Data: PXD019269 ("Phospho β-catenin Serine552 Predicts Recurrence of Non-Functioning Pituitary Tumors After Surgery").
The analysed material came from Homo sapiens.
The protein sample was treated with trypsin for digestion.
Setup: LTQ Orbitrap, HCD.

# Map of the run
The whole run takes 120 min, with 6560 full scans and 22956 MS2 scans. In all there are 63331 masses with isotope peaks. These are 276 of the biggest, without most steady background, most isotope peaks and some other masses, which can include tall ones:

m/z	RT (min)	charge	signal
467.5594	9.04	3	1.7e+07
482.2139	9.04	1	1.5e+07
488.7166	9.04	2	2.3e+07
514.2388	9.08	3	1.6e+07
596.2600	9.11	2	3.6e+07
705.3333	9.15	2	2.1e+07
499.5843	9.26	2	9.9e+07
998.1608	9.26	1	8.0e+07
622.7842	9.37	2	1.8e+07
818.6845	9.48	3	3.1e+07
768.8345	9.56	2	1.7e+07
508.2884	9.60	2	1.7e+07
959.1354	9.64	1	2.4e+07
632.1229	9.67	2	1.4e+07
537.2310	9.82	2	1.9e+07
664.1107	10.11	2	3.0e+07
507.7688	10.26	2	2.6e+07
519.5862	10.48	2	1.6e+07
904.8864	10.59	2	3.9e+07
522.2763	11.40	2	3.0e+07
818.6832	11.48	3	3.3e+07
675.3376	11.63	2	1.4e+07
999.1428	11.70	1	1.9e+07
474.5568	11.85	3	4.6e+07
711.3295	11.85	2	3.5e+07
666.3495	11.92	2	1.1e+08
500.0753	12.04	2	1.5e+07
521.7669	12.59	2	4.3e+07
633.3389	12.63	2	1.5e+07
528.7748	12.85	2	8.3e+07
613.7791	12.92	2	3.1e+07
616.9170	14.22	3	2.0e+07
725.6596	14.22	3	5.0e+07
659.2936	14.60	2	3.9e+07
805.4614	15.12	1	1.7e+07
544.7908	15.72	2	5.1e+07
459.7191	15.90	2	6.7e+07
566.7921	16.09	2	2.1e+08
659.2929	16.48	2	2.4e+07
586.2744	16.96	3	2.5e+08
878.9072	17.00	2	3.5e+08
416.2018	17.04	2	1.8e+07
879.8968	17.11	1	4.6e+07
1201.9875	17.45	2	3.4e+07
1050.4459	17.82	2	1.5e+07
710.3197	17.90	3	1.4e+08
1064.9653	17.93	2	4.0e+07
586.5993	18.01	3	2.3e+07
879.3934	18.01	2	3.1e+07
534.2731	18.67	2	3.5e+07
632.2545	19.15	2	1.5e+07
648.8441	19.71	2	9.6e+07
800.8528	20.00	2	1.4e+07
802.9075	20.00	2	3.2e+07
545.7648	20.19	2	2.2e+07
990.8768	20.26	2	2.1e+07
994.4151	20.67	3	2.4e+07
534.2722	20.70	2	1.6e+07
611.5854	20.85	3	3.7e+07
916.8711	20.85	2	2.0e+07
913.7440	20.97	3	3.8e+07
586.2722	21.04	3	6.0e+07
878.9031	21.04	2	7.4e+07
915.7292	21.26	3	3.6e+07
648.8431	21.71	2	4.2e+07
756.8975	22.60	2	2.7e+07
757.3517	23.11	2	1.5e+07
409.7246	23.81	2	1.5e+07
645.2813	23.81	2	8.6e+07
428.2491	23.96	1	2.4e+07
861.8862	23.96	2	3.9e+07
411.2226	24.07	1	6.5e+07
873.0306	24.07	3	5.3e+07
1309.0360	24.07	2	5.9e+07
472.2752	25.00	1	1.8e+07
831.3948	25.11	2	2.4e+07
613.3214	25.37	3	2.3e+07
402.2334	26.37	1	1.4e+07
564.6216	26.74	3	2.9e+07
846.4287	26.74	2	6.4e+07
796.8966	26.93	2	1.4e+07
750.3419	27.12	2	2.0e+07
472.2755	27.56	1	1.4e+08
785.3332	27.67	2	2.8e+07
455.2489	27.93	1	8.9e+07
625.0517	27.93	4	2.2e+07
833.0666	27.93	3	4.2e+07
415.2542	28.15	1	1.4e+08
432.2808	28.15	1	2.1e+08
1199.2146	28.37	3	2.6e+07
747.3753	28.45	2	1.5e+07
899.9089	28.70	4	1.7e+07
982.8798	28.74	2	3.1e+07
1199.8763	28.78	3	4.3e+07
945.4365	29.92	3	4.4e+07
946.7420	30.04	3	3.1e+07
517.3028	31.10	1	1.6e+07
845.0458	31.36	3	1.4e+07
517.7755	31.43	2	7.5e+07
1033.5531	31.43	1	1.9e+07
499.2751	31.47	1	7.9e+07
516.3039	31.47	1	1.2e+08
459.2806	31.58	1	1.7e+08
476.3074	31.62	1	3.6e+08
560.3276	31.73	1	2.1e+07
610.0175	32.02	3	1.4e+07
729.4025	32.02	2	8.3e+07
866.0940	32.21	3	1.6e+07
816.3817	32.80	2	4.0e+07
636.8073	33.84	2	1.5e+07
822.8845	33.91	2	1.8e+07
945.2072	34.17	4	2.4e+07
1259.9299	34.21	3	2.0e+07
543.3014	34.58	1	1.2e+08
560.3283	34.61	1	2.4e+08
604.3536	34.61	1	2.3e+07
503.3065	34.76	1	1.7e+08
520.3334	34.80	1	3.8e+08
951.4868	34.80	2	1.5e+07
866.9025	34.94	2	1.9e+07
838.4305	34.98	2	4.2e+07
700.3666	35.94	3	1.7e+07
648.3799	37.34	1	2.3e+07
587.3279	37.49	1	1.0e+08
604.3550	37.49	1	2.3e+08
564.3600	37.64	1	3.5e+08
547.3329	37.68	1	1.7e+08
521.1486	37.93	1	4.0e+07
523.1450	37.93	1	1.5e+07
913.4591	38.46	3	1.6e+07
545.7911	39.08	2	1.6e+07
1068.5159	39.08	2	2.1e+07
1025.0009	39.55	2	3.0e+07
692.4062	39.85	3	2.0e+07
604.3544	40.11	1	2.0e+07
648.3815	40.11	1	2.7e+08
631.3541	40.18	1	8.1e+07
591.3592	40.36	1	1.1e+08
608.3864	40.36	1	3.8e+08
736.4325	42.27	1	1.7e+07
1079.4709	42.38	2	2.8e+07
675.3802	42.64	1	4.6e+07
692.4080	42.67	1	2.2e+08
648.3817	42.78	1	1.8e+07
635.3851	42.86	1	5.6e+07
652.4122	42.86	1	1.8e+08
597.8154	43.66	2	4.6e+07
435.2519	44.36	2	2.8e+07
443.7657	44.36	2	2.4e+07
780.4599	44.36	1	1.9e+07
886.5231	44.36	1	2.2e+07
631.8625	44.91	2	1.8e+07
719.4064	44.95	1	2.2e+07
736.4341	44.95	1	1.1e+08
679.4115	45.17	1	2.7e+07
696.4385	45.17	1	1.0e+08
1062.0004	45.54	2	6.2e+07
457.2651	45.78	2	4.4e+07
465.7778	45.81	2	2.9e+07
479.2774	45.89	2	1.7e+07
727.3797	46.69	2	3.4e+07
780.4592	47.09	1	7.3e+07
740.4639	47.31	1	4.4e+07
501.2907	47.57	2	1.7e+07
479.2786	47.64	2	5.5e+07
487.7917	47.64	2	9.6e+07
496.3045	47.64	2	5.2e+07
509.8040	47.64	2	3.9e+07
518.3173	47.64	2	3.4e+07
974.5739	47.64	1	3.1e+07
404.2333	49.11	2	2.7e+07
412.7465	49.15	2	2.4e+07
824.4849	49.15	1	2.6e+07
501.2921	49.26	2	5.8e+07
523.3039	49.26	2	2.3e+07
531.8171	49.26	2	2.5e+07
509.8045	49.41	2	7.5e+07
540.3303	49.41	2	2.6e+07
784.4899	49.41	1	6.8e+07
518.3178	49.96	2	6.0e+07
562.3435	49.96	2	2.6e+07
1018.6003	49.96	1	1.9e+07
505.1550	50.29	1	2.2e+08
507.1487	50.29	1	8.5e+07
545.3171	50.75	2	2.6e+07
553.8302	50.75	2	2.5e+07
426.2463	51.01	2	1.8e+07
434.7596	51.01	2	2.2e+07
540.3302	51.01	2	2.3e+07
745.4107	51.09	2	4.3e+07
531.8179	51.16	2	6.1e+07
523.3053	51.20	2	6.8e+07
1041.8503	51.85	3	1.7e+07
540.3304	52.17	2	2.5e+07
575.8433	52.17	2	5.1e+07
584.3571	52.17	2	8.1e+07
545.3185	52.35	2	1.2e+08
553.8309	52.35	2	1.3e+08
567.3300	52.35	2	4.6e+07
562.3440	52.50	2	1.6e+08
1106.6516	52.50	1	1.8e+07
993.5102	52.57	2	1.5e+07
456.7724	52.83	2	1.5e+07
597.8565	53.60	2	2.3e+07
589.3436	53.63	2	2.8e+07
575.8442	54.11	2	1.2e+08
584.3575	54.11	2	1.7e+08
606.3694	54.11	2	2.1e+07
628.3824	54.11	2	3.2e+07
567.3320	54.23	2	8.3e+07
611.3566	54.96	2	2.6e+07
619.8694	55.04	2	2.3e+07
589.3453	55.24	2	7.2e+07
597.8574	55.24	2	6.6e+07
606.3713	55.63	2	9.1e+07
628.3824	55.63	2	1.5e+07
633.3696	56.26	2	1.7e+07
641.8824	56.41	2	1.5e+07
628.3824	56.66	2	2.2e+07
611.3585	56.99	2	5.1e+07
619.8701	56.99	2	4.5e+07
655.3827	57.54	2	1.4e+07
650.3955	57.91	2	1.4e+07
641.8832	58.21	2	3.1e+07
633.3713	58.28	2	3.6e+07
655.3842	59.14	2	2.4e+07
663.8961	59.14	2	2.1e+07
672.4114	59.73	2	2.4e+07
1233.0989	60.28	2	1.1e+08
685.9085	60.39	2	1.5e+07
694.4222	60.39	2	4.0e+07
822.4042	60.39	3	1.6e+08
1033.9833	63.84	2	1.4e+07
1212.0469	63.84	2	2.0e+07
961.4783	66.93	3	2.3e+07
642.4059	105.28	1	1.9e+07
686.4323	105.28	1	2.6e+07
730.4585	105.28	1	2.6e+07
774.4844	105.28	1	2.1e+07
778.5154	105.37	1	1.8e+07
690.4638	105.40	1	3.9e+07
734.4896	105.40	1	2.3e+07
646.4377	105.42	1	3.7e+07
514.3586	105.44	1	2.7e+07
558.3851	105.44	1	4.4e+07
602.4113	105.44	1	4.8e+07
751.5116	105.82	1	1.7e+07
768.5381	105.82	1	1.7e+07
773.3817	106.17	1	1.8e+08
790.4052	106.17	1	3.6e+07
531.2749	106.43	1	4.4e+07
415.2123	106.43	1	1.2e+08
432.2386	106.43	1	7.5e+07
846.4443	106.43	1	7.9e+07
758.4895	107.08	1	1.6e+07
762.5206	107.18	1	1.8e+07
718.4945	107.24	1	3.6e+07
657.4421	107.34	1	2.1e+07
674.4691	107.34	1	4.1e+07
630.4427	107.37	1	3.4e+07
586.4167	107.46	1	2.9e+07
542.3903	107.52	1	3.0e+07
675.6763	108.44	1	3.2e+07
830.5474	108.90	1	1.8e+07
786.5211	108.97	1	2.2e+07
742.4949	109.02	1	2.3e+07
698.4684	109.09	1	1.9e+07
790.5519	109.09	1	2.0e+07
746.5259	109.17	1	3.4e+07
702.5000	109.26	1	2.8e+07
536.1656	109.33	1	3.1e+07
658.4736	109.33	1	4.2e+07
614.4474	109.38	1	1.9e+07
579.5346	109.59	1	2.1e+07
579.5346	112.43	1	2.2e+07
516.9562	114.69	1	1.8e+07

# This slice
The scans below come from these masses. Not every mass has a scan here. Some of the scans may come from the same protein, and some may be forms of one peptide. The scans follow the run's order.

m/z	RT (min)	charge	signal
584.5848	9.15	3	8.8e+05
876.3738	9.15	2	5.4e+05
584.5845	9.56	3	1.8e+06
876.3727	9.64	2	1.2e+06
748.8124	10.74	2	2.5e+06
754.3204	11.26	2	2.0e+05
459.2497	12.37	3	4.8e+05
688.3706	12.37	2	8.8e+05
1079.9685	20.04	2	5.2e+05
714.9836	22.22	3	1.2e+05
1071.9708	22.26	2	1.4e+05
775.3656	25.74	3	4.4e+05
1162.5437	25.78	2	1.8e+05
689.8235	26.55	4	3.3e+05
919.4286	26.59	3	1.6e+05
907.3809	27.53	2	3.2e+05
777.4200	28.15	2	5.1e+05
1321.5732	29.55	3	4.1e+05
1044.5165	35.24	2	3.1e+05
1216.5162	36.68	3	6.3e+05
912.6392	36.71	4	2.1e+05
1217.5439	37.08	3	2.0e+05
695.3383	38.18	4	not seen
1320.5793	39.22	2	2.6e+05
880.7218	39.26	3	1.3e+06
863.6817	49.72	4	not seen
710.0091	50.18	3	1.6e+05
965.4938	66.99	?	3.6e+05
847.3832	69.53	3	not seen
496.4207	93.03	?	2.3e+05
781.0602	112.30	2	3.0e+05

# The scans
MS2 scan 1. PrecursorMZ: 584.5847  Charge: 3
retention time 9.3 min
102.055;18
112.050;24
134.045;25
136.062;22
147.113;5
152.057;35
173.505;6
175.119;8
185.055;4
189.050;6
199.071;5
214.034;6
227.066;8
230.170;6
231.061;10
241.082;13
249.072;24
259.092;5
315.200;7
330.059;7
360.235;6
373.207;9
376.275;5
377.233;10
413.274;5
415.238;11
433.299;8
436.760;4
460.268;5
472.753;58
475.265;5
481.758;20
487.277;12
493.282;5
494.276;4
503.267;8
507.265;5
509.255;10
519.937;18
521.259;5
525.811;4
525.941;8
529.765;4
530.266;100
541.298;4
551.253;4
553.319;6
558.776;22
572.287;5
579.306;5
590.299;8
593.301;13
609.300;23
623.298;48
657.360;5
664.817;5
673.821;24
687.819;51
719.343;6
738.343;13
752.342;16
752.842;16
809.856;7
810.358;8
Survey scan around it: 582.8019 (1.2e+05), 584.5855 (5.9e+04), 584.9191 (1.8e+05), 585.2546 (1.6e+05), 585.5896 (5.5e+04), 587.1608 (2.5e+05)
Peak identities: 134.045 y1; 249.072 y2; 315.200 b3^2+; 415.238 b5^2+; 472.753 b6^2+; 530.266 b7^2+; 558.776 b8^2+; 623.298 b9^2+; 687.819 b10^2+; 752.342 b11^2+; 809.856 b12^2+; 231.061 y2-18; 521.259 b7-18^2+; 241.082 internal EE-18; 259.092 internal EE; 102.055 immonium E; 230.170 tag ion; 752.842 b11^2+ iso1; 810.358 b12^2+ iso1
Candidates, best first: {"(tmt)-KRDAEDDGEEEDD": "85%", "K(tmt)RDAEDDGEEEDD": "10%"}
Same sequence; the site is what is uncertain.
From: Acidic leucine-rich nuclear phosphoprotein 32 family member E (ANP32E, Q9BTT0)

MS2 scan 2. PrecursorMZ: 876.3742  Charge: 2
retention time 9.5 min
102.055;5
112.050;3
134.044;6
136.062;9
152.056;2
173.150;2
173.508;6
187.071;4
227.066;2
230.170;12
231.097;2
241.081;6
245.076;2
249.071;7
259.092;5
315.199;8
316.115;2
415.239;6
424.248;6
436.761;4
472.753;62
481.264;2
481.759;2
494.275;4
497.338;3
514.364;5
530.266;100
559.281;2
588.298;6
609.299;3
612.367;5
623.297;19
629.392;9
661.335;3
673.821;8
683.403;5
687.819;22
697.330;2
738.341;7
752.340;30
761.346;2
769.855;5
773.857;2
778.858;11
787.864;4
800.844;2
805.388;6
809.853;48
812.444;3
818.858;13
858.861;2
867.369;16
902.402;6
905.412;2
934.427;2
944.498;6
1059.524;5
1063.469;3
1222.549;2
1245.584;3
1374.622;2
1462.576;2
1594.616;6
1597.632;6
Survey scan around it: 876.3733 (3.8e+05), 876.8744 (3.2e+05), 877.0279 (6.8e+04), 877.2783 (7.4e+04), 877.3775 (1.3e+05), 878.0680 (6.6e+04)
The same neutral mass as scan 1, in a different charge state and at about the same time. Shared peaks include that scan's b6^2+, b7^2+, b9^2+, b10^2+, b11^2+, b12^2+, y1 and y2.
Peak identities: 134.044 y1; 249.071 y2; 514.364 b2; 629.392 b3; 944.498 b6; 472.753 b6^2+; 1059.524 b7; 530.266 b7^2+; 1245.584 b9; 623.297 b9^2+; 1374.622 b10; 687.819 b10^2+; 752.340 b11^2+; 809.853 b12^2+; 497.338 b2-17; 612.367 b3-17; 683.403 b4-17; 812.444 b5-17; 800.844 b12-18^2+; 867.369 p-18^2+; 187.071 internal DA; 227.066 internal ED-18; 231.097 internal EE-28; 241.081 internal EE-18; 245.076 internal ED; 259.092 internal EE; 316.115 internal DAE; 102.055 immonium E; 230.170 tag ion
Candidates, best first: {"(tmt)-KRDAEDDGEEEDD": "95%"}
From: Acidic leucine-rich nuclear phosphoprotein 32 family member E (ANP32E, Q9BTT0)

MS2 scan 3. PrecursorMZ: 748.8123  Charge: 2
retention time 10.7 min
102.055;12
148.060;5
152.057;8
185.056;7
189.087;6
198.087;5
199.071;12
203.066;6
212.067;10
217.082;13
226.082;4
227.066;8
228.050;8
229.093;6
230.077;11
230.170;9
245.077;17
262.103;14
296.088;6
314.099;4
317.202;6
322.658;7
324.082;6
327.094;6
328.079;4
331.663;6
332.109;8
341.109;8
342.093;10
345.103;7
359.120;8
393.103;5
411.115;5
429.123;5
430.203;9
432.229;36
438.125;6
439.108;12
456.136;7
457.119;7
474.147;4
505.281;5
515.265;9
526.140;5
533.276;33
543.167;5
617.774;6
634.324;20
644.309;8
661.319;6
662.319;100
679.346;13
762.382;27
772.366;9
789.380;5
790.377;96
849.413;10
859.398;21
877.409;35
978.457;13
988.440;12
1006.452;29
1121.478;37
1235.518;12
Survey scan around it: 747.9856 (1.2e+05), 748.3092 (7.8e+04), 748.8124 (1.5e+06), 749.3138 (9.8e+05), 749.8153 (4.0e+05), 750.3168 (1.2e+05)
Peak identities: 148.060 y1; 262.103 y2; 317.202 b1; 432.229 b2; 533.276 b3; 662.319 b4; 790.377 b5; 877.409 b6; 1006.452 b7; 1121.478 b8; 1235.518 b9; 245.077 y2-17; 359.120 y3-17; 474.147 y4-17; 515.265 b3-18; 644.309 b4-18; 772.366 b5-18; 859.398 b6-18; 988.440 b7-18; 505.281 a3; 634.324 a4; 762.382 a5; 849.413 a6; 978.457 a7; 189.087 internal DT-28; 199.071 internal DT-18; 217.082 internal DT; 229.093 internal NN; 230.077 internal DN; 314.099 internal SED-18; 332.109 internal SED; 102.055 immonium E; 230.170 tag ion
Candidates, best first: {"(tmt)-SDTEQSEDNNE": "99%"}
From: Ankyrin-2 (ANK2, Q01484)

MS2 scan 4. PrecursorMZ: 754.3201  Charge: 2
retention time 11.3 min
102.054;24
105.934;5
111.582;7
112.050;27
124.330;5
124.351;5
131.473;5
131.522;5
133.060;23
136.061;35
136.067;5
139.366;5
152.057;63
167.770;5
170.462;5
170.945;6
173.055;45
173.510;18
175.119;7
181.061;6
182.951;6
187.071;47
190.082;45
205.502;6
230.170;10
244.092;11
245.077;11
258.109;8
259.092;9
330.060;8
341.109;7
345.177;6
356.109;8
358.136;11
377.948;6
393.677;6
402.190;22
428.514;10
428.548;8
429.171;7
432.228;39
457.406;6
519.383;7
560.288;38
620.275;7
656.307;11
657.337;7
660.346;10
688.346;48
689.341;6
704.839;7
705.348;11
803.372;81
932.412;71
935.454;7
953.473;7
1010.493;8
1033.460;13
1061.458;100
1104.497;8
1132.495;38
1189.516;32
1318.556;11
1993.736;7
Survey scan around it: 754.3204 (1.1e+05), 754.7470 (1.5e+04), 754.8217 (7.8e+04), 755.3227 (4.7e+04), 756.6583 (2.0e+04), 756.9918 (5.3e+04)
Peak identities: 133.060 y1; 190.082 y2; 432.228 b2; 560.288 b3; 688.346 b4; 803.372 b5; 932.412 b6; 1061.458 b7; 1132.495 b8; 1189.516 b9; 1318.556 b10; 173.055 y2-17; 358.136 y4-18; 429.171 y5-18; 660.346 a4; 1033.460 a7; 1104.497 a8; 187.071 internal GE; 244.092 internal DQ; 245.077 internal DE; 258.109 internal EAG; 259.092 internal EE; 102.054 immonium E; 230.170 tag ion
Candidates, best first: {"(tmt)-SDQQDEEAGEGN": "99%"}
From: 14-3-3 protein eta (YWHAH, Q04917)

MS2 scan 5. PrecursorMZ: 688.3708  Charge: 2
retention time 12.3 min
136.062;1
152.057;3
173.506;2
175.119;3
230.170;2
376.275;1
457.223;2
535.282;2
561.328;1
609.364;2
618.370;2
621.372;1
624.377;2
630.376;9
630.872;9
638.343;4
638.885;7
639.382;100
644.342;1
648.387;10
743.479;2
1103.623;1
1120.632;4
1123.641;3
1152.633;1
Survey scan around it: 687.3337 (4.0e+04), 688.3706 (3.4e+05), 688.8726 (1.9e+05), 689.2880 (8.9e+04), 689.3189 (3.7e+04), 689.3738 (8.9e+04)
Peak identities: 175.119 y1; 535.282 y5; 743.479 b3-98; 639.382 p-98^2+; 230.170 tag ion
Candidates, best first: {"(tmt)-S(ph)K(tmt)SSSVSR": "50%", "(tmt)-SK(tmt)S(ph)SSVSR": "40%"}
Same sequence; the site is what is uncertain.
From: Serine/arginine-rich splicing factor 2 (SRSF2, Q01130) (or a close relative)

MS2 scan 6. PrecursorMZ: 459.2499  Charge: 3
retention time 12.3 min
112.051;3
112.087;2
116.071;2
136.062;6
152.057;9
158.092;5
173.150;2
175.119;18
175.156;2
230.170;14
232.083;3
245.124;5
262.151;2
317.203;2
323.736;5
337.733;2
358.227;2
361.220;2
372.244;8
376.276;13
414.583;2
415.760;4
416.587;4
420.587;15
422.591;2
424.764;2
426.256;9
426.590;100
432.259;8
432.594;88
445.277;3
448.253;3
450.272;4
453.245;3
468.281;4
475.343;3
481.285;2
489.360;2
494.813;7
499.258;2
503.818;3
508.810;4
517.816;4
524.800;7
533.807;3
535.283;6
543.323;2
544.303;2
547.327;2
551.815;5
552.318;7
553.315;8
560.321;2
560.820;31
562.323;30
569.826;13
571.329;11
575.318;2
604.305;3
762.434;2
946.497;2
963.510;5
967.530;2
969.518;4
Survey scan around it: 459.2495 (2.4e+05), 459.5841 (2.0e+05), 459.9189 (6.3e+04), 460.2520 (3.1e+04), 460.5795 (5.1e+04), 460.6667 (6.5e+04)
Peak identities: 175.119 y1; 262.151 y2; 361.220 y3; 448.253 y4; 535.283 y5; 317.203 b1; 337.733 b2^2+; 158.092 y1-17; 245.124 y2-17; 604.305 y6-98; 481.285 y7-98^2+; 372.244 b3-98^2+; 415.760 b4-98^2+; 499.258 b5-18^2+; 508.810 b6-98^2+; 426.590 p-98^3+; 453.245 p-18^3+; 112.087 immonium R-17; 230.170 tag ion
Candidates, best first: {"(tmt)-SK(tmt)S(ph)SSVSR": "98%"}
From: Serine/arginine-rich splicing factor 2 (SRSF2, Q01130) (or a close relative)

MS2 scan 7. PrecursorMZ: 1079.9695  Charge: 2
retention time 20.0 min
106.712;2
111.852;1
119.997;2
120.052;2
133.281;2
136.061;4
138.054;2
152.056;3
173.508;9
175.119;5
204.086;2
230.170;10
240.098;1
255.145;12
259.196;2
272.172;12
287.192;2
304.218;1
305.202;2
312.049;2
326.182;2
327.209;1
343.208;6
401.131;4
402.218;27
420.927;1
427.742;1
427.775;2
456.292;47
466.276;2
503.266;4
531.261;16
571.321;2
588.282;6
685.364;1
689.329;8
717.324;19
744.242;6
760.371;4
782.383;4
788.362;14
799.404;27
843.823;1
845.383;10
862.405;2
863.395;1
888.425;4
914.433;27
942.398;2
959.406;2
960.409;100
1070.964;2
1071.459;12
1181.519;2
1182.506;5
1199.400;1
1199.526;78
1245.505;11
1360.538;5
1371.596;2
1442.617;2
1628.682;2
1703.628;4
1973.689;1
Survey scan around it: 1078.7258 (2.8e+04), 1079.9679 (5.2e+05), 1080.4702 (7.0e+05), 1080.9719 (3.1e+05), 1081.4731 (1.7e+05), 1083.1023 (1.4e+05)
Peak identities: 175.119 y1; 272.172 y2; 343.208 y3; 456.292 y4; 571.321 y5; 685.364 y6; 799.404 y7; 914.433 y8; 1199.526 y11; 1442.617 y14; 1628.682 y16; 287.192 b1; 402.218 b2; 531.261 b3; 588.282 b4; 717.324 b5; 788.362 b6; 845.383 b7; 960.409 b8; 1245.505 b11; 1360.538 b12; 255.145 y2-17; 326.182 y3-17; 782.383 y7-17; 1181.519 y11-18; 1182.506 y11-17; 942.398 b8-18; 259.196 a1; 503.266 a3; 689.329 a5; 760.371 a6; 1070.964 p-18^2+; 1071.459 p-17^2+; 401.131 internal DP(ox)GD; 230.170 tag ion
Candidates, best first: {"(tmt)-GDEGEAGDP(ox)GDDNNDIAPR": "70%"}
From: Collagen alpha-1(VI) chain (COL6A1, P12109), if the peptide is right

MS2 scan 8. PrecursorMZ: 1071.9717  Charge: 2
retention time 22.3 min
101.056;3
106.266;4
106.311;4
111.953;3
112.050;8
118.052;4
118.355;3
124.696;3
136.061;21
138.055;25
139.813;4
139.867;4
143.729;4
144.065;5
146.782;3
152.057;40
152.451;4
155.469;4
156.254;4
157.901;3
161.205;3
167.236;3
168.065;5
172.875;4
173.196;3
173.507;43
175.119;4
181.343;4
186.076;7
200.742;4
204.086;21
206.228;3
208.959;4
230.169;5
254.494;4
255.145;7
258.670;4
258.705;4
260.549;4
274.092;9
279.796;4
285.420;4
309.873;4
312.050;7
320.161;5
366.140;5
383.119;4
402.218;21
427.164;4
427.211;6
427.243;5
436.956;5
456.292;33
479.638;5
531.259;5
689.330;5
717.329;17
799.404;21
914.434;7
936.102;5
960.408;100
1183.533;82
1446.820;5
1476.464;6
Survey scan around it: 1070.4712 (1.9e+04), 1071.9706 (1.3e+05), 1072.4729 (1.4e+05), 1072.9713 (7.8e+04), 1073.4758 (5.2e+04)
Peak identities: 175.119 y1; 456.292 y4; 799.404 y7; 914.434 y8; 1183.533 y11; 402.218 b2; 531.259 b3; 717.329 b5; 960.408 b8; 255.145 y2-17; 689.330 a5; 230.169 tag ion
Candidates, best first: {"(tmt)-GDEGEAGDPGDDNNDIAPR": "90%"}
From: Collagen alpha-1(VI) chain (COL6A1, P12109)

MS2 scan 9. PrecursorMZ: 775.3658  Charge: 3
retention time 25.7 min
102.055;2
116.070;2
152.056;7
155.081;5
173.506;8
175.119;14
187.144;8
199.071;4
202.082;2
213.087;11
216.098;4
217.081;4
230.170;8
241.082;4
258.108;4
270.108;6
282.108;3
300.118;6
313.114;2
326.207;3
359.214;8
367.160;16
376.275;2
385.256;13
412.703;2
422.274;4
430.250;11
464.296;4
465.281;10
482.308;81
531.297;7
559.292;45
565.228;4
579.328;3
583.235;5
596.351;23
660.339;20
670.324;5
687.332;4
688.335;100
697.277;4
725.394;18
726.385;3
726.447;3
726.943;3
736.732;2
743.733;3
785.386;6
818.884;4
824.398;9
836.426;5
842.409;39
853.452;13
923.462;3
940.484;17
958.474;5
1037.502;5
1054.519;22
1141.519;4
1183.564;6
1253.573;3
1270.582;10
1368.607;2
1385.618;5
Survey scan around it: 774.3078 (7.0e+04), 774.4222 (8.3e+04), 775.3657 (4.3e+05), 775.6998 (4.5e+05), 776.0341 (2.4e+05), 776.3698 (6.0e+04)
Peak identities: 175.119 y1; 385.256 y3; 482.308 y4; 596.351 y5; 725.394 y6; 853.452 y7; 940.484 y8; 1054.519 y9; 1183.564 y10; 1385.618 y12; 818.884 y15^2+; 359.214 b1; 430.250 b2; 559.292 b3; 688.335 b4; 785.386 b5; 842.409 b6; 1141.519 b9; 464.296 y4-18; 465.281 y4-17; 579.328 y5-17; 836.426 y7-17; 923.462 y8-17; 1037.502 y9-17; 1253.573 y11-17; 1368.607 y12-17; 670.324 b4-18; 824.398 b6-18; 531.297 a3; 660.339 a4; 155.081 internal PG; 199.071 internal SE-18; 202.082 internal NS; 213.087 internal PD; 216.098 internal SQ; 217.081 internal SE; 258.108 internal QE; 270.108 internal GPD; 282.108 internal PDS-18; 300.118 internal PDS; 367.160 internal PGPD; 583.235 internal PGPDSE; 102.055 immonium E; 230.170 tag ion
Candidates, best first: {"(tmt)-EAEEPGPDSENSQENPPLR": "99%"}
From: MAP kinase-activating death domain protein (MADD, Q8WXG6)

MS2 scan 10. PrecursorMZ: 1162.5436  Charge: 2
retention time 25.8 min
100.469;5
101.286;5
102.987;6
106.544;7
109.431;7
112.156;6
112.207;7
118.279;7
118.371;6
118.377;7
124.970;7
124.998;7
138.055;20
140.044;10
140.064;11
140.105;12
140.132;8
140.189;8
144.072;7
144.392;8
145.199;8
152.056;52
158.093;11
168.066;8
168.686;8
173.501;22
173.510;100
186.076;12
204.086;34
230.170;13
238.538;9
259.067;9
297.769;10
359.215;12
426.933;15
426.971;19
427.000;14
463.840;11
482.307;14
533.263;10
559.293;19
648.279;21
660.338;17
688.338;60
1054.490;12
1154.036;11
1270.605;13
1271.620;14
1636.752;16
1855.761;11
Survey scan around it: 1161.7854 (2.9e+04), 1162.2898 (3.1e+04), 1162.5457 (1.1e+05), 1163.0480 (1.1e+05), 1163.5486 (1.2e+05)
Same neutral mass as scan 9, at another charge and at about the same time. Recurring here: scan 9's b1, b3, b4 and y4.
Peak identities: 482.307 y4; 1270.605 y11; 1636.752 y15; 359.215 b1; 559.293 b3; 688.338 b4; 1054.490 b8; 158.093 y1-17; 660.338 a4; 1154.036 p-17^2+; 230.170 tag ion
Candidates, best first: {"(tmt)-EAEEPGPDSENSQENPPLR": "90%"}
From: MAP kinase-activating death domain protein (MADD, Q8WXG6)

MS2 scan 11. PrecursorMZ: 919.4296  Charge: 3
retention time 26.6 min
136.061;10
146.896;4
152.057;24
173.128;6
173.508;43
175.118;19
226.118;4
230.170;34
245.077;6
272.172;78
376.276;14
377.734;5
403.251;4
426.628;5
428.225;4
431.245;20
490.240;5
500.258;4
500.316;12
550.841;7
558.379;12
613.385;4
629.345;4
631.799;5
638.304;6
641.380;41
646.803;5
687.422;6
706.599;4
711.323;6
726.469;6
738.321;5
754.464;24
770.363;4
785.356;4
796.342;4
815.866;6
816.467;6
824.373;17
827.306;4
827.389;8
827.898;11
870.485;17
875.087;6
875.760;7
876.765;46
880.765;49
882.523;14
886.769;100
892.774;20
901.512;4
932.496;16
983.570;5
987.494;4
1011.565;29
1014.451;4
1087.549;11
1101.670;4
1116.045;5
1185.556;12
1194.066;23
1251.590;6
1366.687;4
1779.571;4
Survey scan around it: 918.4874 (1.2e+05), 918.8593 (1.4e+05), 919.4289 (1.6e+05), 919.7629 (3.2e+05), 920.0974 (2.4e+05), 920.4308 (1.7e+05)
Peak identities: 175.118 y1; 272.172 y2; 431.245 b3; 641.380 b5; 754.464 b6; 882.523 b7; 1011.565 b8; 1116.045 b18^2+; 428.225 y4-98; 490.240 y8-98^2+; 646.803 y11-98^2+; 711.323 y12-98^2+; 824.373 y14-98^2+; 1194.066 b20-98^2+; 403.251 a3; 613.385 a5; 726.469 a6; 983.570 a8; 886.769 p-98^3+; 230.170 tag ion
Candidates, best first: {"(tmt)-GGSPIIQEPEEPSEHREESS(ph)PR": "95%"}
From: Ankyrin-2 (ANK2, Q01484)

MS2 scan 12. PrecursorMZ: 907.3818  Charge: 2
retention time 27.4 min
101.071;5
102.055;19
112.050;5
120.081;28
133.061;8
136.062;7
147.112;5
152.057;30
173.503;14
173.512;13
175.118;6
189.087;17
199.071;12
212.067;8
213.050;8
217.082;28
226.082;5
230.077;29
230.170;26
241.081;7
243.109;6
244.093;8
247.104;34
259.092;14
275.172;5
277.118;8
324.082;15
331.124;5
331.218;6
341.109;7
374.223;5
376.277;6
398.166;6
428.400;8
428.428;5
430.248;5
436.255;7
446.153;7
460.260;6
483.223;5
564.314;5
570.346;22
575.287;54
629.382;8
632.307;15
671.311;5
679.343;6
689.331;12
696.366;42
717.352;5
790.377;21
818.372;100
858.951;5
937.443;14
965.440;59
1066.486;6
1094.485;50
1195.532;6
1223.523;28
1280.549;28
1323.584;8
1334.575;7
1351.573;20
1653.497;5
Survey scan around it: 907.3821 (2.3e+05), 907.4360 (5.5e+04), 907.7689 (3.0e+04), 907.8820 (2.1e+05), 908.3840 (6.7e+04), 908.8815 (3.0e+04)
Peak identities: 133.061 y1; 247.104 y2; 331.218 b1; 460.260 b2; 575.287 b3; 632.307 b4; 689.331 b5; 818.372 b6; 965.440 b7; 1094.485 b8; 1223.523 b9; 1280.549 b10; 1351.573 b11; 230.077 y2-17; 446.153 y4-17; 790.377 a6; 937.443 a7; 1066.486 a8; 1195.532 a9; 1323.584 a11; 189.087 internal SE-28; 199.071 internal SE-18; 217.082 internal SE; 226.082 internal EN-18; 241.081 internal EE-18; 244.093 internal EN; 259.092 internal EE; 277.118 internal EF; 331.124 internal SEN; 102.055 immonium E; 120.081 immonium F; 230.170 tag ion
Candidates, best first: {"(tmt)-TEDGGEFEEGASENN": "99%"}
From: 17S U2 SnRNP complex component HTATSF1 (HTATSF1, O43719)

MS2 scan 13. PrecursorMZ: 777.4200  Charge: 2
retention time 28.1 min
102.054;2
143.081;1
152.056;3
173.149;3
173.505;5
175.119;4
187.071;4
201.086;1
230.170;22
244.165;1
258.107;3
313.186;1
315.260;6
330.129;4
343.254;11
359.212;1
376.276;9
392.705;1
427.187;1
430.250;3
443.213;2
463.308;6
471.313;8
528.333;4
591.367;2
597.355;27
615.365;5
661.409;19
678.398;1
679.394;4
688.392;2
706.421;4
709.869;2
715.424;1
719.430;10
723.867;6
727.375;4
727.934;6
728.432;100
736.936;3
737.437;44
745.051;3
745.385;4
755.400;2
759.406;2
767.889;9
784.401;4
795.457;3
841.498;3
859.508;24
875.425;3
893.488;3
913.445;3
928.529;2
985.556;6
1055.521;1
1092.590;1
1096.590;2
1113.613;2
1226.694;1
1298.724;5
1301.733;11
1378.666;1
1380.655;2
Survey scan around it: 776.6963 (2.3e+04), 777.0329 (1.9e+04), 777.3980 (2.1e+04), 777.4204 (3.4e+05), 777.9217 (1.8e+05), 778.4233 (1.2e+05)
Peak identities: 376.276 y1; 463.308 y2; 661.409 y4; 859.508 y6; 343.254 b1; 471.313 b2; 528.333 b3; 841.498 y6-18; 928.529 y7-98; 985.556 y8-98; 1113.613 y9-98; 597.355 b4-98; 795.457 b6-98; 875.425 b6-18; 315.260 a1; 728.432 p-98^2+; 230.170 tag ion
Candidates, best first: {"(tmt)-LQGS(ph)PTPTSK(tmt)": "98%"}
From: Caskin-1 (CASKIN1, Q8WXD9)

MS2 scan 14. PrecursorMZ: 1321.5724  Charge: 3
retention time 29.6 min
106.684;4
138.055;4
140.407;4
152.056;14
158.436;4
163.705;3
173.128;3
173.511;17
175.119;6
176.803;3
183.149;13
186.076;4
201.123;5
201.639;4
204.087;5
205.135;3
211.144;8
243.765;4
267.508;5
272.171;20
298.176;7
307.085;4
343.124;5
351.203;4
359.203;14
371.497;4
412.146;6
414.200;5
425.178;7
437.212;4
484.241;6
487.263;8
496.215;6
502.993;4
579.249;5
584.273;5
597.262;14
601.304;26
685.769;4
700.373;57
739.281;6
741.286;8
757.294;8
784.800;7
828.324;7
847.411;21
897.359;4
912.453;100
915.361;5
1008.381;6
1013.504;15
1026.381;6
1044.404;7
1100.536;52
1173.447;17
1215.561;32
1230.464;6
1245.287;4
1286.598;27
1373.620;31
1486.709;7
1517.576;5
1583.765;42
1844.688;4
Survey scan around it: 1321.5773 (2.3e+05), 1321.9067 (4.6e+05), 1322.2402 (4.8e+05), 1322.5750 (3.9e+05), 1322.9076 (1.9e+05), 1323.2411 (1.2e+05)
Peak identities: 175.119 y1; 272.171 y2; 359.203 y3; 487.263 y4; 601.304 y5; 700.373 y6; 912.453 y8; 1013.504 y9; 1100.536 y10; 1215.561 y11; 1286.598 y12; 1373.620 y13; 1486.709 y14; 1583.765 y15; 425.178 b4; 496.215 b5; 597.262 b6; 757.294 b7; 828.324 b8; 915.361 b9; 1044.404 b10; 1173.447 b11; 1230.464 b12; 1517.576 b15; 1026.381 b21^2+; 584.273 y5-17; 847.411 y16-18^2+; 204.087 b4-18^2+; 579.249 b6-18; 739.281 b7-18; 897.359 b9-18; 685.769 b14-18^2+; 173.128 internal SL-28; 183.149 internal PL-28; 201.123 internal SL; 211.144 internal PL; 298.176 internal PLS; 484.241 internal PLSAD
Candidates, best first: {"EGTHATC(cam)ASEEGGTESSESGSSLQPLSADSTPDVNQSPR": "99%"}
From: MAP kinase-activating death domain protein (MADD, Q8WXG6)

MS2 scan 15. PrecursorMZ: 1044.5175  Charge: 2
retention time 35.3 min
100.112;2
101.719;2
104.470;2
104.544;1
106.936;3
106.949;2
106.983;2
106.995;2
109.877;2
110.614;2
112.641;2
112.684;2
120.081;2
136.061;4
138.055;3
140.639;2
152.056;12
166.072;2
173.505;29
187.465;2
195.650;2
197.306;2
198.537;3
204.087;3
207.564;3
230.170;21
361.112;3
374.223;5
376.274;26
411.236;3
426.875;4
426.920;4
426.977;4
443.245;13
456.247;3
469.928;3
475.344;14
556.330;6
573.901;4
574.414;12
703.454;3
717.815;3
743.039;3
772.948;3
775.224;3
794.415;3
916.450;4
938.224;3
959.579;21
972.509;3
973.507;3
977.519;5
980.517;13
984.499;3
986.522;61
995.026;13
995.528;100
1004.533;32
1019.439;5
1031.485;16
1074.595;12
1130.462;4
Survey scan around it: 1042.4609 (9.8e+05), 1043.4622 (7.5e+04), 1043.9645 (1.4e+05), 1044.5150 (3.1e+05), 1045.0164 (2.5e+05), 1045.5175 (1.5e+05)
Peak identities: 376.274 y1; 475.344 y2; 574.414 y3; 703.454 y4; 959.579 y7; 1074.595 y8; 374.223 b2; 443.245 b3-98; 556.330 b4-98; 916.450 b8-98; 1031.485 b9-98; 995.528 p-98^2+; 456.247 internal QEVV; 230.170 tag ion
Candidates, best first: {"(tmt)-GSS(ph)LSGTDDGAQEVVK(tmt)": "80%", "(tmt)-GSSLS(ph)GTDDGAQEVVK(tmt)": "15%"}
Same sequence; the site is what is uncertain.
From: Brefeldin A-inhibited guanine nucleotide-exchange protein 2 (ARFGEF2, Q9Y6D5)

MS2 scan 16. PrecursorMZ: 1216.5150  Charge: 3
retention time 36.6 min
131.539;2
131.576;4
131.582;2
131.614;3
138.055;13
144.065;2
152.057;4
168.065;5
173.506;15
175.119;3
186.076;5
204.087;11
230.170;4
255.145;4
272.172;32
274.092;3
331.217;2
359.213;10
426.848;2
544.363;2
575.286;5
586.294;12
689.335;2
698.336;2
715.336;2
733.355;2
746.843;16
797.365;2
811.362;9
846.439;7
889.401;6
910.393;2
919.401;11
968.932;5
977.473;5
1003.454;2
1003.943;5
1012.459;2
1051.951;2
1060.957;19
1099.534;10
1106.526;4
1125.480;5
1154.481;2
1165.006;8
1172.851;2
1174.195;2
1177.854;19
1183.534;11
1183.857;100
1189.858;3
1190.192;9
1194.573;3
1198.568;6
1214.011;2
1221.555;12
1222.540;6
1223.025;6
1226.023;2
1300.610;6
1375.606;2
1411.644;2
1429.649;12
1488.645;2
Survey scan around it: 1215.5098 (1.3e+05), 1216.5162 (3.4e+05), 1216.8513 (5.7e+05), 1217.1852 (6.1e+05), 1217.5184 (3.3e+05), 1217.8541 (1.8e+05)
Peak identities: 175.119 y1; 272.172 y2; 586.294 y5; 715.336 y6; 889.401 y8; 1099.534 y10; 1300.610 y13; 1429.649 y14; 1214.011 y22^2+; 359.213 b1; 575.286 b3; 733.355 b5; 846.439 b6; 977.473 b7; 1106.526 b8; 1221.555 b9; 689.335 b10^2+; 746.843 b11^2+; 811.362 b12^2+; 919.401 b14^2+; 968.932 b15^2+; 255.145 y2-17; 1411.644 y14-18; 1165.006 y22-98^2+; 910.393 b14-18^2+; 1003.454 b16-98^2+; 1060.957 b17-98^2+; 1125.480 b18-98^2+; 1226.023 b21-98^2+; 331.217 a1; 1183.857 p-98^3+; 230.170 tag ion
Candidates, best first: {"(tmt)-ESESALMEDRDESEVS(ph)DEGGSPISSEGQEPR": "90%", "(tmt)-ESESALMEDRDES(ph)EVSDEGGSPISSEGQEPR": "5%"}
Same sequence; the site is what is uncertain.
From: Cyclin-G-associated kinase (GAK, O14976)

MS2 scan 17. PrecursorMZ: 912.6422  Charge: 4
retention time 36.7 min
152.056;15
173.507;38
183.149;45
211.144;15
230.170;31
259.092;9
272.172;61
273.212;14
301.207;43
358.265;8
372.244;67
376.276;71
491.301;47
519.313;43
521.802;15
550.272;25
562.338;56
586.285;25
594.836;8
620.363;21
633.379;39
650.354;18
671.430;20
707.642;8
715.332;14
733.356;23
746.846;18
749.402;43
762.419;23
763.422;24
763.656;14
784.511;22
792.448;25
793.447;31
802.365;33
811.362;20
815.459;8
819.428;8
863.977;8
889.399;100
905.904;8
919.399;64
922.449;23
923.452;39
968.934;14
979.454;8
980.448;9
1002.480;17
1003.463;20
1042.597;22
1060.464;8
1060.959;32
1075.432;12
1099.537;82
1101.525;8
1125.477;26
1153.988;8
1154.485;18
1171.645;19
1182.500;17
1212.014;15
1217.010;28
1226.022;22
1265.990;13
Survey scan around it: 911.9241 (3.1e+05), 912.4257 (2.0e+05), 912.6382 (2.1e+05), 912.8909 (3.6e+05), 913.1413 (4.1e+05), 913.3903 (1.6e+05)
The same neutral mass as scan 16, in a different charge state and at about the same time. Shared peaks include that scan's b12^2+, b14^2+, b15^2+, y2, y5, y6, y8 and y10.
Peak identities: 272.172 y2; 586.285 y5; 715.332 y6; 802.365 y7; 889.399 y8; 1002.480 y9; 1099.537 y10; 550.272 y10^2+; 733.356 b5; 746.846 b11^2+; 811.362 b12^2+; 919.399 b14^2+; 968.934 b15^2+; 1060.959 b17-98^2+; 1125.477 b18-98^2+; 1153.988 b19-98^2+; 1182.500 b20-98^2+; 1226.022 b21-98^2+; 1265.990 b21-18^2+; 230.170 tag ion; 1154.485 b19-98^2+ iso1
Candidates, best first: {"(tmt)-ESESALMEDRDESEVS(ph)DEGGSPISSEGQEPR": "90%", "(tmt)-ESESALMEDRDESEVSDEGGS(ph)PISSEGQEPR": "5%"}
Same sequence; the site is what is uncertain.
From: Cyclin-G-associated kinase (GAK, O14976)

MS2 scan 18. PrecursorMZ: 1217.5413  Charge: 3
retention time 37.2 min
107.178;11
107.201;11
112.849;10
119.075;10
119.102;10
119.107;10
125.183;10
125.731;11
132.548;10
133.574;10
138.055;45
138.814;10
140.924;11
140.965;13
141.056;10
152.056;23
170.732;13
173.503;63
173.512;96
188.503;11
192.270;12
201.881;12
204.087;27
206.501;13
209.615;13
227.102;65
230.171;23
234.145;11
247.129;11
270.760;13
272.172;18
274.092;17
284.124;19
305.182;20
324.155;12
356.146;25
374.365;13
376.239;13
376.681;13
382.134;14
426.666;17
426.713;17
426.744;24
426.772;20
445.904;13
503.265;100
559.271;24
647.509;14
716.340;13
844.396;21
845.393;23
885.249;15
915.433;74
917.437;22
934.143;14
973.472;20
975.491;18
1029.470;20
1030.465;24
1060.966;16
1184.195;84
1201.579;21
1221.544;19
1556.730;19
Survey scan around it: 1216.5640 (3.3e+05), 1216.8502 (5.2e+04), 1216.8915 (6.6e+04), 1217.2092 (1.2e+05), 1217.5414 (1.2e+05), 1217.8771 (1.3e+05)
Peak identities: 1221.544 y19^2+; 503.265 b3; 230.171 tag ion
Candidates, best first: {"(tmt)-GTDTESSGEDK(tmt)DSDSMEDTGHYSINDENR with an M+1 precursor": "60%"}
From: DDB1- and CUL4-associated factor 8 (DCAF8, Q5TAQ9), if the peptide is right

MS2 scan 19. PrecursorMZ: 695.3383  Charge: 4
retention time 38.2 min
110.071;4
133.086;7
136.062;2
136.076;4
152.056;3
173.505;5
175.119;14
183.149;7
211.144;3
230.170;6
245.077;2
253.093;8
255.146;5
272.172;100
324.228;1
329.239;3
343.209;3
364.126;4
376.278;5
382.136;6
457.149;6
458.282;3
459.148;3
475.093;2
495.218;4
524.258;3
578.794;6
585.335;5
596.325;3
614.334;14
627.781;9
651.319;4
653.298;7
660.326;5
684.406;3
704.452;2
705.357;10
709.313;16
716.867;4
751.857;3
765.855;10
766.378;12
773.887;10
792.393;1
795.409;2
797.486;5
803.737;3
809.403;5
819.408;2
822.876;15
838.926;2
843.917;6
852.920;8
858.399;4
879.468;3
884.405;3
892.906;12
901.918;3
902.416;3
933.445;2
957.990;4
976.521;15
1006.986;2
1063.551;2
Peak identities: 175.119 y1; 272.172 y2; 524.258 y4; 653.298 y5; 766.378 y6; 879.468 y7; 976.521 y8; 1063.551 y9; 329.239 b1; 458.282 b2; 627.781 b9^2+; 709.313 b10^2+; 765.855 b11^2+; 822.876 b12^2+; 858.399 b13^2+; 901.918 b14^2+; 1006.986 b16^2+; 255.146 y2-17; 614.334 b4-98; 578.794 b9-98^2+; 660.326 b10-98^2+; 716.867 b11-98^2+; 773.887 b12-98^2+; 809.403 b13-98^2+; 852.920 b14-98^2+; 892.906 b14-18^2+; 957.990 b16-98^2+; 183.149 internal PI-28; 211.144 internal PI; 253.093 internal HD; 324.228 internal PII; 364.126 internal EHD-18; 382.136 internal EHD; 495.218 internal IEHD; 705.357 internal PIIEHD; 110.071 immonium H; 136.076 immonium Y; 230.170 tag ion; 902.416 b14^2+ iso1
Candidates, best first: {"(tmt)-VESS(ph)PSRSDYINASPIIEHDPR": "60%", "(tmt)-VES(ph)SPSRSDYINASPIIEHDPR": "20%", "(tmt)-VESSPS(ph)RSDYINASPIIEHDPR": "5%", "(tmt)-VESSPSRS(ph)DYINASPIIEHDPR": "5%"}
Same sequence; the site is what is uncertain.
From: Receptor-type tyrosine-protein phosphatase-like N (PTPRN, Q16849)

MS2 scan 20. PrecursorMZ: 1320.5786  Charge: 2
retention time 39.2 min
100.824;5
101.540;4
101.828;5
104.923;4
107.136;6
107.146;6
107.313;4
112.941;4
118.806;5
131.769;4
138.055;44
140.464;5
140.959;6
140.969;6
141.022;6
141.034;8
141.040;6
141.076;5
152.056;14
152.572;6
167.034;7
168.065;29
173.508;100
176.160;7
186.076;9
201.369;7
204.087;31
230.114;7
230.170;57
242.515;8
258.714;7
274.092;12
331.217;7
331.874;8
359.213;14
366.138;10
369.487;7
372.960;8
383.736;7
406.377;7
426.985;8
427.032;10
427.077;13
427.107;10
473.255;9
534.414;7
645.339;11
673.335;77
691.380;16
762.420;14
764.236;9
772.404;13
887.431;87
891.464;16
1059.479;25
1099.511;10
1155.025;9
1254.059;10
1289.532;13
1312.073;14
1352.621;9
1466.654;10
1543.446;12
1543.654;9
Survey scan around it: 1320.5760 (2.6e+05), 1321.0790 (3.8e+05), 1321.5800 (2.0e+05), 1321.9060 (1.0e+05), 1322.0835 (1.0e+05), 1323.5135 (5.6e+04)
Peak identities: 691.380 y4; 762.420 y5; 891.464 y6; 1466.654 y11; 359.213 b1; 473.255 b2; 673.335 b4; 772.404 b5; 887.431 b6; 1059.479 b8; 1289.532 b10; 1254.059 b19^2+; 331.217 a1; 645.339 a4; 1312.073 p-17^2+; 230.170 tag ion
Candidates, best first: {"(tmt)-ENAEVDGDDDAEEMEAK(tmt)AED": "99%"}
From: Eukaryotic translation initiation factor 2 subunit 1 (EIF2S1, P05198)

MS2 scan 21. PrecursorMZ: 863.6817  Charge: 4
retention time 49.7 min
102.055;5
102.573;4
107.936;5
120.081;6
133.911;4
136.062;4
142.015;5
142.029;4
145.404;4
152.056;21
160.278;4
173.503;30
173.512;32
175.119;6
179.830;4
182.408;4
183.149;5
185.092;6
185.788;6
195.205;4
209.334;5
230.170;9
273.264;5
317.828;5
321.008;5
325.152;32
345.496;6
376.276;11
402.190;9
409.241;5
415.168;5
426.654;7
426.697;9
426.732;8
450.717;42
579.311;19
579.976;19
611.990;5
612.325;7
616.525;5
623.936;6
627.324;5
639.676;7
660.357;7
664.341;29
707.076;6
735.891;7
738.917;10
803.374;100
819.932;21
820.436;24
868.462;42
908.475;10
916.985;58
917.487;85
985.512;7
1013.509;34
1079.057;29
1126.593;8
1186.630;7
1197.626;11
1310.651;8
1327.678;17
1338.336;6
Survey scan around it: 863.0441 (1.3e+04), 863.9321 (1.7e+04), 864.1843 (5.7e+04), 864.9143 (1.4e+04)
Peak identities: 175.119 y1; 1327.678 y12; 664.341 y12^2+; 819.932 y15^2+; 868.462 y16^2+; 579.311 y16^3+; 916.985 y17^2+; 803.374 b6; 1013.509 b8; 1126.593 b9; 1197.626 b10; 1310.651 y12-17; 908.475 y17-17^2+; 1079.057 y21-98^2+; 985.512 a8; 185.092 internal PS; 409.241 internal PPTI; 102.055 immonium E; 120.081 immonium F; 230.170 tag ion; 820.436 y15^2+ iso1; 917.487 y17^2+ iso1
Candidates, best first: {"(tmt)-AGSNEDPILAPSGT(ph)PPPTIPPDETFGGRVPR": "50%", "(tmt)-AGSNEDPILAPS(ph)GTPPPTIPPDETFGGRVPR": "40%"}
Same sequence; the site is what is uncertain.
From: Proline-, glutamic acid- and leucine-rich protein 1 (PELP1, Q8IZL8)

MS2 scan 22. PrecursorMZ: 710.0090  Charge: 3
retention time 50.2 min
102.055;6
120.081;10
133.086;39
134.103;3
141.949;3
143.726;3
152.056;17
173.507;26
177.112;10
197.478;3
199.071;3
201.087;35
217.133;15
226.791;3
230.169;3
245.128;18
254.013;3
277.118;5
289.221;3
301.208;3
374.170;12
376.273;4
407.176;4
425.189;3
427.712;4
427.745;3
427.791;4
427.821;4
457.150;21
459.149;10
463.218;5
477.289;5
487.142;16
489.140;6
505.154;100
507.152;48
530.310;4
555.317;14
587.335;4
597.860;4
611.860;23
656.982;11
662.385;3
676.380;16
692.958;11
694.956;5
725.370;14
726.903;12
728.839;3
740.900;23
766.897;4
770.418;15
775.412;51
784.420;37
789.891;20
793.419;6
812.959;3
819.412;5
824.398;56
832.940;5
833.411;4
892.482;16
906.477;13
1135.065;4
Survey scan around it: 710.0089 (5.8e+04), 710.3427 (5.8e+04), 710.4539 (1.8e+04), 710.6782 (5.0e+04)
Peak identities: 463.218 y4; 301.208 b1; 530.310 b3; 587.335 b4; 477.289 b7^2+; 725.370 b11^2+; 789.891 b12^2+; 833.411 b13^2+; 201.087 y2-18; 555.317 b9-98^2+; 611.860 b10-98^2+; 676.380 b11-98^2+; 740.900 b12-98^2+; 784.420 b13-98^2+; 824.398 b13-18^2+; 832.940 b14-98^2+; 906.477 b15-98^2+; 374.170 internal PFE; 102.055 immonium E; 120.081 immonium F; 230.169 tag ion
Candidates, best first: {"(tmt)-AQTGPLRSS(ph)LEESPFEA": "60%", "(tmt)-AQTGPLRS(ph)SLEESPFEA": "40%"}
Same sequence; the site is what is uncertain.
From: Magnesium-dependent phosphatase 1 (MDP1, Q86V88)

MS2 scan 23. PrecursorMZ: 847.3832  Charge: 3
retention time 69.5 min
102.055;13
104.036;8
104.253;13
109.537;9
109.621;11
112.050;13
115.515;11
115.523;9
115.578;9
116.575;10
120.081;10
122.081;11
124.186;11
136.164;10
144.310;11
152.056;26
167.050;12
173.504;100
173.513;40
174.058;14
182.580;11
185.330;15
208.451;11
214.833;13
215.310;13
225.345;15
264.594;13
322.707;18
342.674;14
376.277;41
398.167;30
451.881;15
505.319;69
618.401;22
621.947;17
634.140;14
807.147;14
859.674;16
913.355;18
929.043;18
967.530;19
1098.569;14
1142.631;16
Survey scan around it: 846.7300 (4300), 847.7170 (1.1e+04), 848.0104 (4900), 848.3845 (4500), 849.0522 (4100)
Peak identities: 376.277 y1; 505.319 y2; 618.401 y3; 967.530 y6; 1098.569 y7; 174.058 b1; 398.167 internal PGQD; 102.055 immonium E; 120.081 immonium F
Candidates, best first: {"(ac)-MEQPGQDPTSDDVMDSFLEK(tmt)": "90%"}
From: Tetratricopeptide repeat protein 4 (TTC4, O95801)

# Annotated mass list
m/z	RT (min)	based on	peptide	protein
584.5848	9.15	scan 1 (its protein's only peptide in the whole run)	(tmt)-KRDAEDDGEEEDD (site uncertain)	ANP32E (rests on one peptide)
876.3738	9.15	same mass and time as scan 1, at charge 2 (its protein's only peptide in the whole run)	(tmt)-KRDAEDDGEEEDD (site uncertain)	ANP32E (rests on one peptide)
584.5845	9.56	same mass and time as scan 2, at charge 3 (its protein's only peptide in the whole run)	(tmt)-KRDAEDDGEEEDD	ANP32E (rests on one peptide)
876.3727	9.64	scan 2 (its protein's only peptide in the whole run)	(tmt)-KRDAEDDGEEEDD	ANP32E (rests on one peptide)
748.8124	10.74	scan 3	(tmt)-SDTEQSEDNNE	ANK2
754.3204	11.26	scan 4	(tmt)-SDQQDEEAGEGN	YWHAH
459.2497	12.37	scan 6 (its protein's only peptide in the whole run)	(tmt)-SK(tmt)S(ph)SSVSR	SRSF2 (or a close relative) (rests on one peptide)
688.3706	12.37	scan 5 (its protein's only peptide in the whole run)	(tmt)-S(ph)K(tmt)SSSVSR (site uncertain)	SRSF2 (or a close relative) (rests on one peptide)
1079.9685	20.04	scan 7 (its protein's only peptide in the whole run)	(tmt)-GDEGEAGDP(ox)GDDNNDIAPR (uncertain)	COL6A1, if the peptide is right (rests on one peptide)
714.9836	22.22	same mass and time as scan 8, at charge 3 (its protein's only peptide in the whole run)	(tmt)-GDEGEAGDPGDDNNDIAPR	COL6A1 (rests on one peptide)
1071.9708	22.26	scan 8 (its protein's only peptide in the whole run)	(tmt)-GDEGEAGDPGDDNNDIAPR	COL6A1 (rests on one peptide)
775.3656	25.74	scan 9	(tmt)-EAEEPGPDSENSQENPPLR	MADD
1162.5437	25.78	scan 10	(tmt)-EAEEPGPDSENSQENPPLR	MADD
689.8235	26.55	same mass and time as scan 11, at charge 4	(tmt)-GGSPIIQEPEEPSEHREESS(ph)PR	ANK2
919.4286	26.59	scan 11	(tmt)-GGSPIIQEPEEPSEHREESS(ph)PR	ANK2
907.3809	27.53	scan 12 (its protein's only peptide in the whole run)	(tmt)-TEDGGEFEEGASENN	HTATSF1 (rests on one peptide)
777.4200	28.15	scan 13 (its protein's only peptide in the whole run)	(tmt)-LQGS(ph)PTPTSK(tmt)	CASKIN1 (rests on one peptide)
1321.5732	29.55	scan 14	EGTHATC(cam)ASEEGGTESSESGSSLQPLSADSTPDVNQSPR	MADD
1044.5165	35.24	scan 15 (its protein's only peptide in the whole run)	(tmt)-GSS(ph)LSGTDDGAQEVVK(tmt) (site uncertain)	ARFGEF2 (rests on one peptide)
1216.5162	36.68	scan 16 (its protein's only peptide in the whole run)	(tmt)-ESESALMEDRDESEVS(ph)DEGGSPISSEGQEPR (site uncertain)	GAK (rests on one peptide)
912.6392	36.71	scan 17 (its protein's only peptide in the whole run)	(tmt)-ESESALMEDRDESEVS(ph)DEGGSPISSEGQEPR (site uncertain)	GAK (rests on one peptide)
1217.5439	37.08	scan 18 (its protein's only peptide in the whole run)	(tmt)-GTDTESSGEDK(tmt)DSDSMEDTGHYSINDENR with an M+1 precursor (uncertain)	DCAF8, if the peptide is right (rests on one peptide)
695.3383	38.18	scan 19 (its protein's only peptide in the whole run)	(tmt)-VESS(ph)PSRSDYINASPIIEHDPR (site uncertain)	PTPRN (rests on one peptide)
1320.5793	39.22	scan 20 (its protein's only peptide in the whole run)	(tmt)-ENAEVDGDDDAEEMEAK(tmt)AED	EIF2S1 (rests on one peptide)
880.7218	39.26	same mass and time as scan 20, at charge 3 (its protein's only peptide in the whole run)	(tmt)-ENAEVDGDDDAEEMEAK(tmt)AED	EIF2S1 (rests on one peptide)
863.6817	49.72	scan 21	(tmt)-AGSNEDPILAPSGT(ph)PPPTIPPDETFGGRVPR (site uncertain)	PELP1
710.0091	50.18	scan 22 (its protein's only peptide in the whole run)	(tmt)-AQTGPLRSS(ph)LEESPFEA (site uncertain)	MDP1 (rests on one peptide)
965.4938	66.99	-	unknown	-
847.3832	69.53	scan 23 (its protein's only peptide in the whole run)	(ac)-MEQPGQDPTSDDVMDSFLEK(tmt)	TTC4 (rests on one peptide)
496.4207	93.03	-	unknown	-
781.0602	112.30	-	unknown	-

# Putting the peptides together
- Scans 3 and 11: 2 peptides of Ankyrin-2 (ANK2, Q01484). These scans cover residues 3821-3842 and 3947-3957 of its 3957 residues.
- Scans 9, 10 and 14: 2 peptides of MAP kinase-activating death domain protein (MADD, Q8WXG6). These scans cover residues 120-158 and 681-699 of its 1647 residues.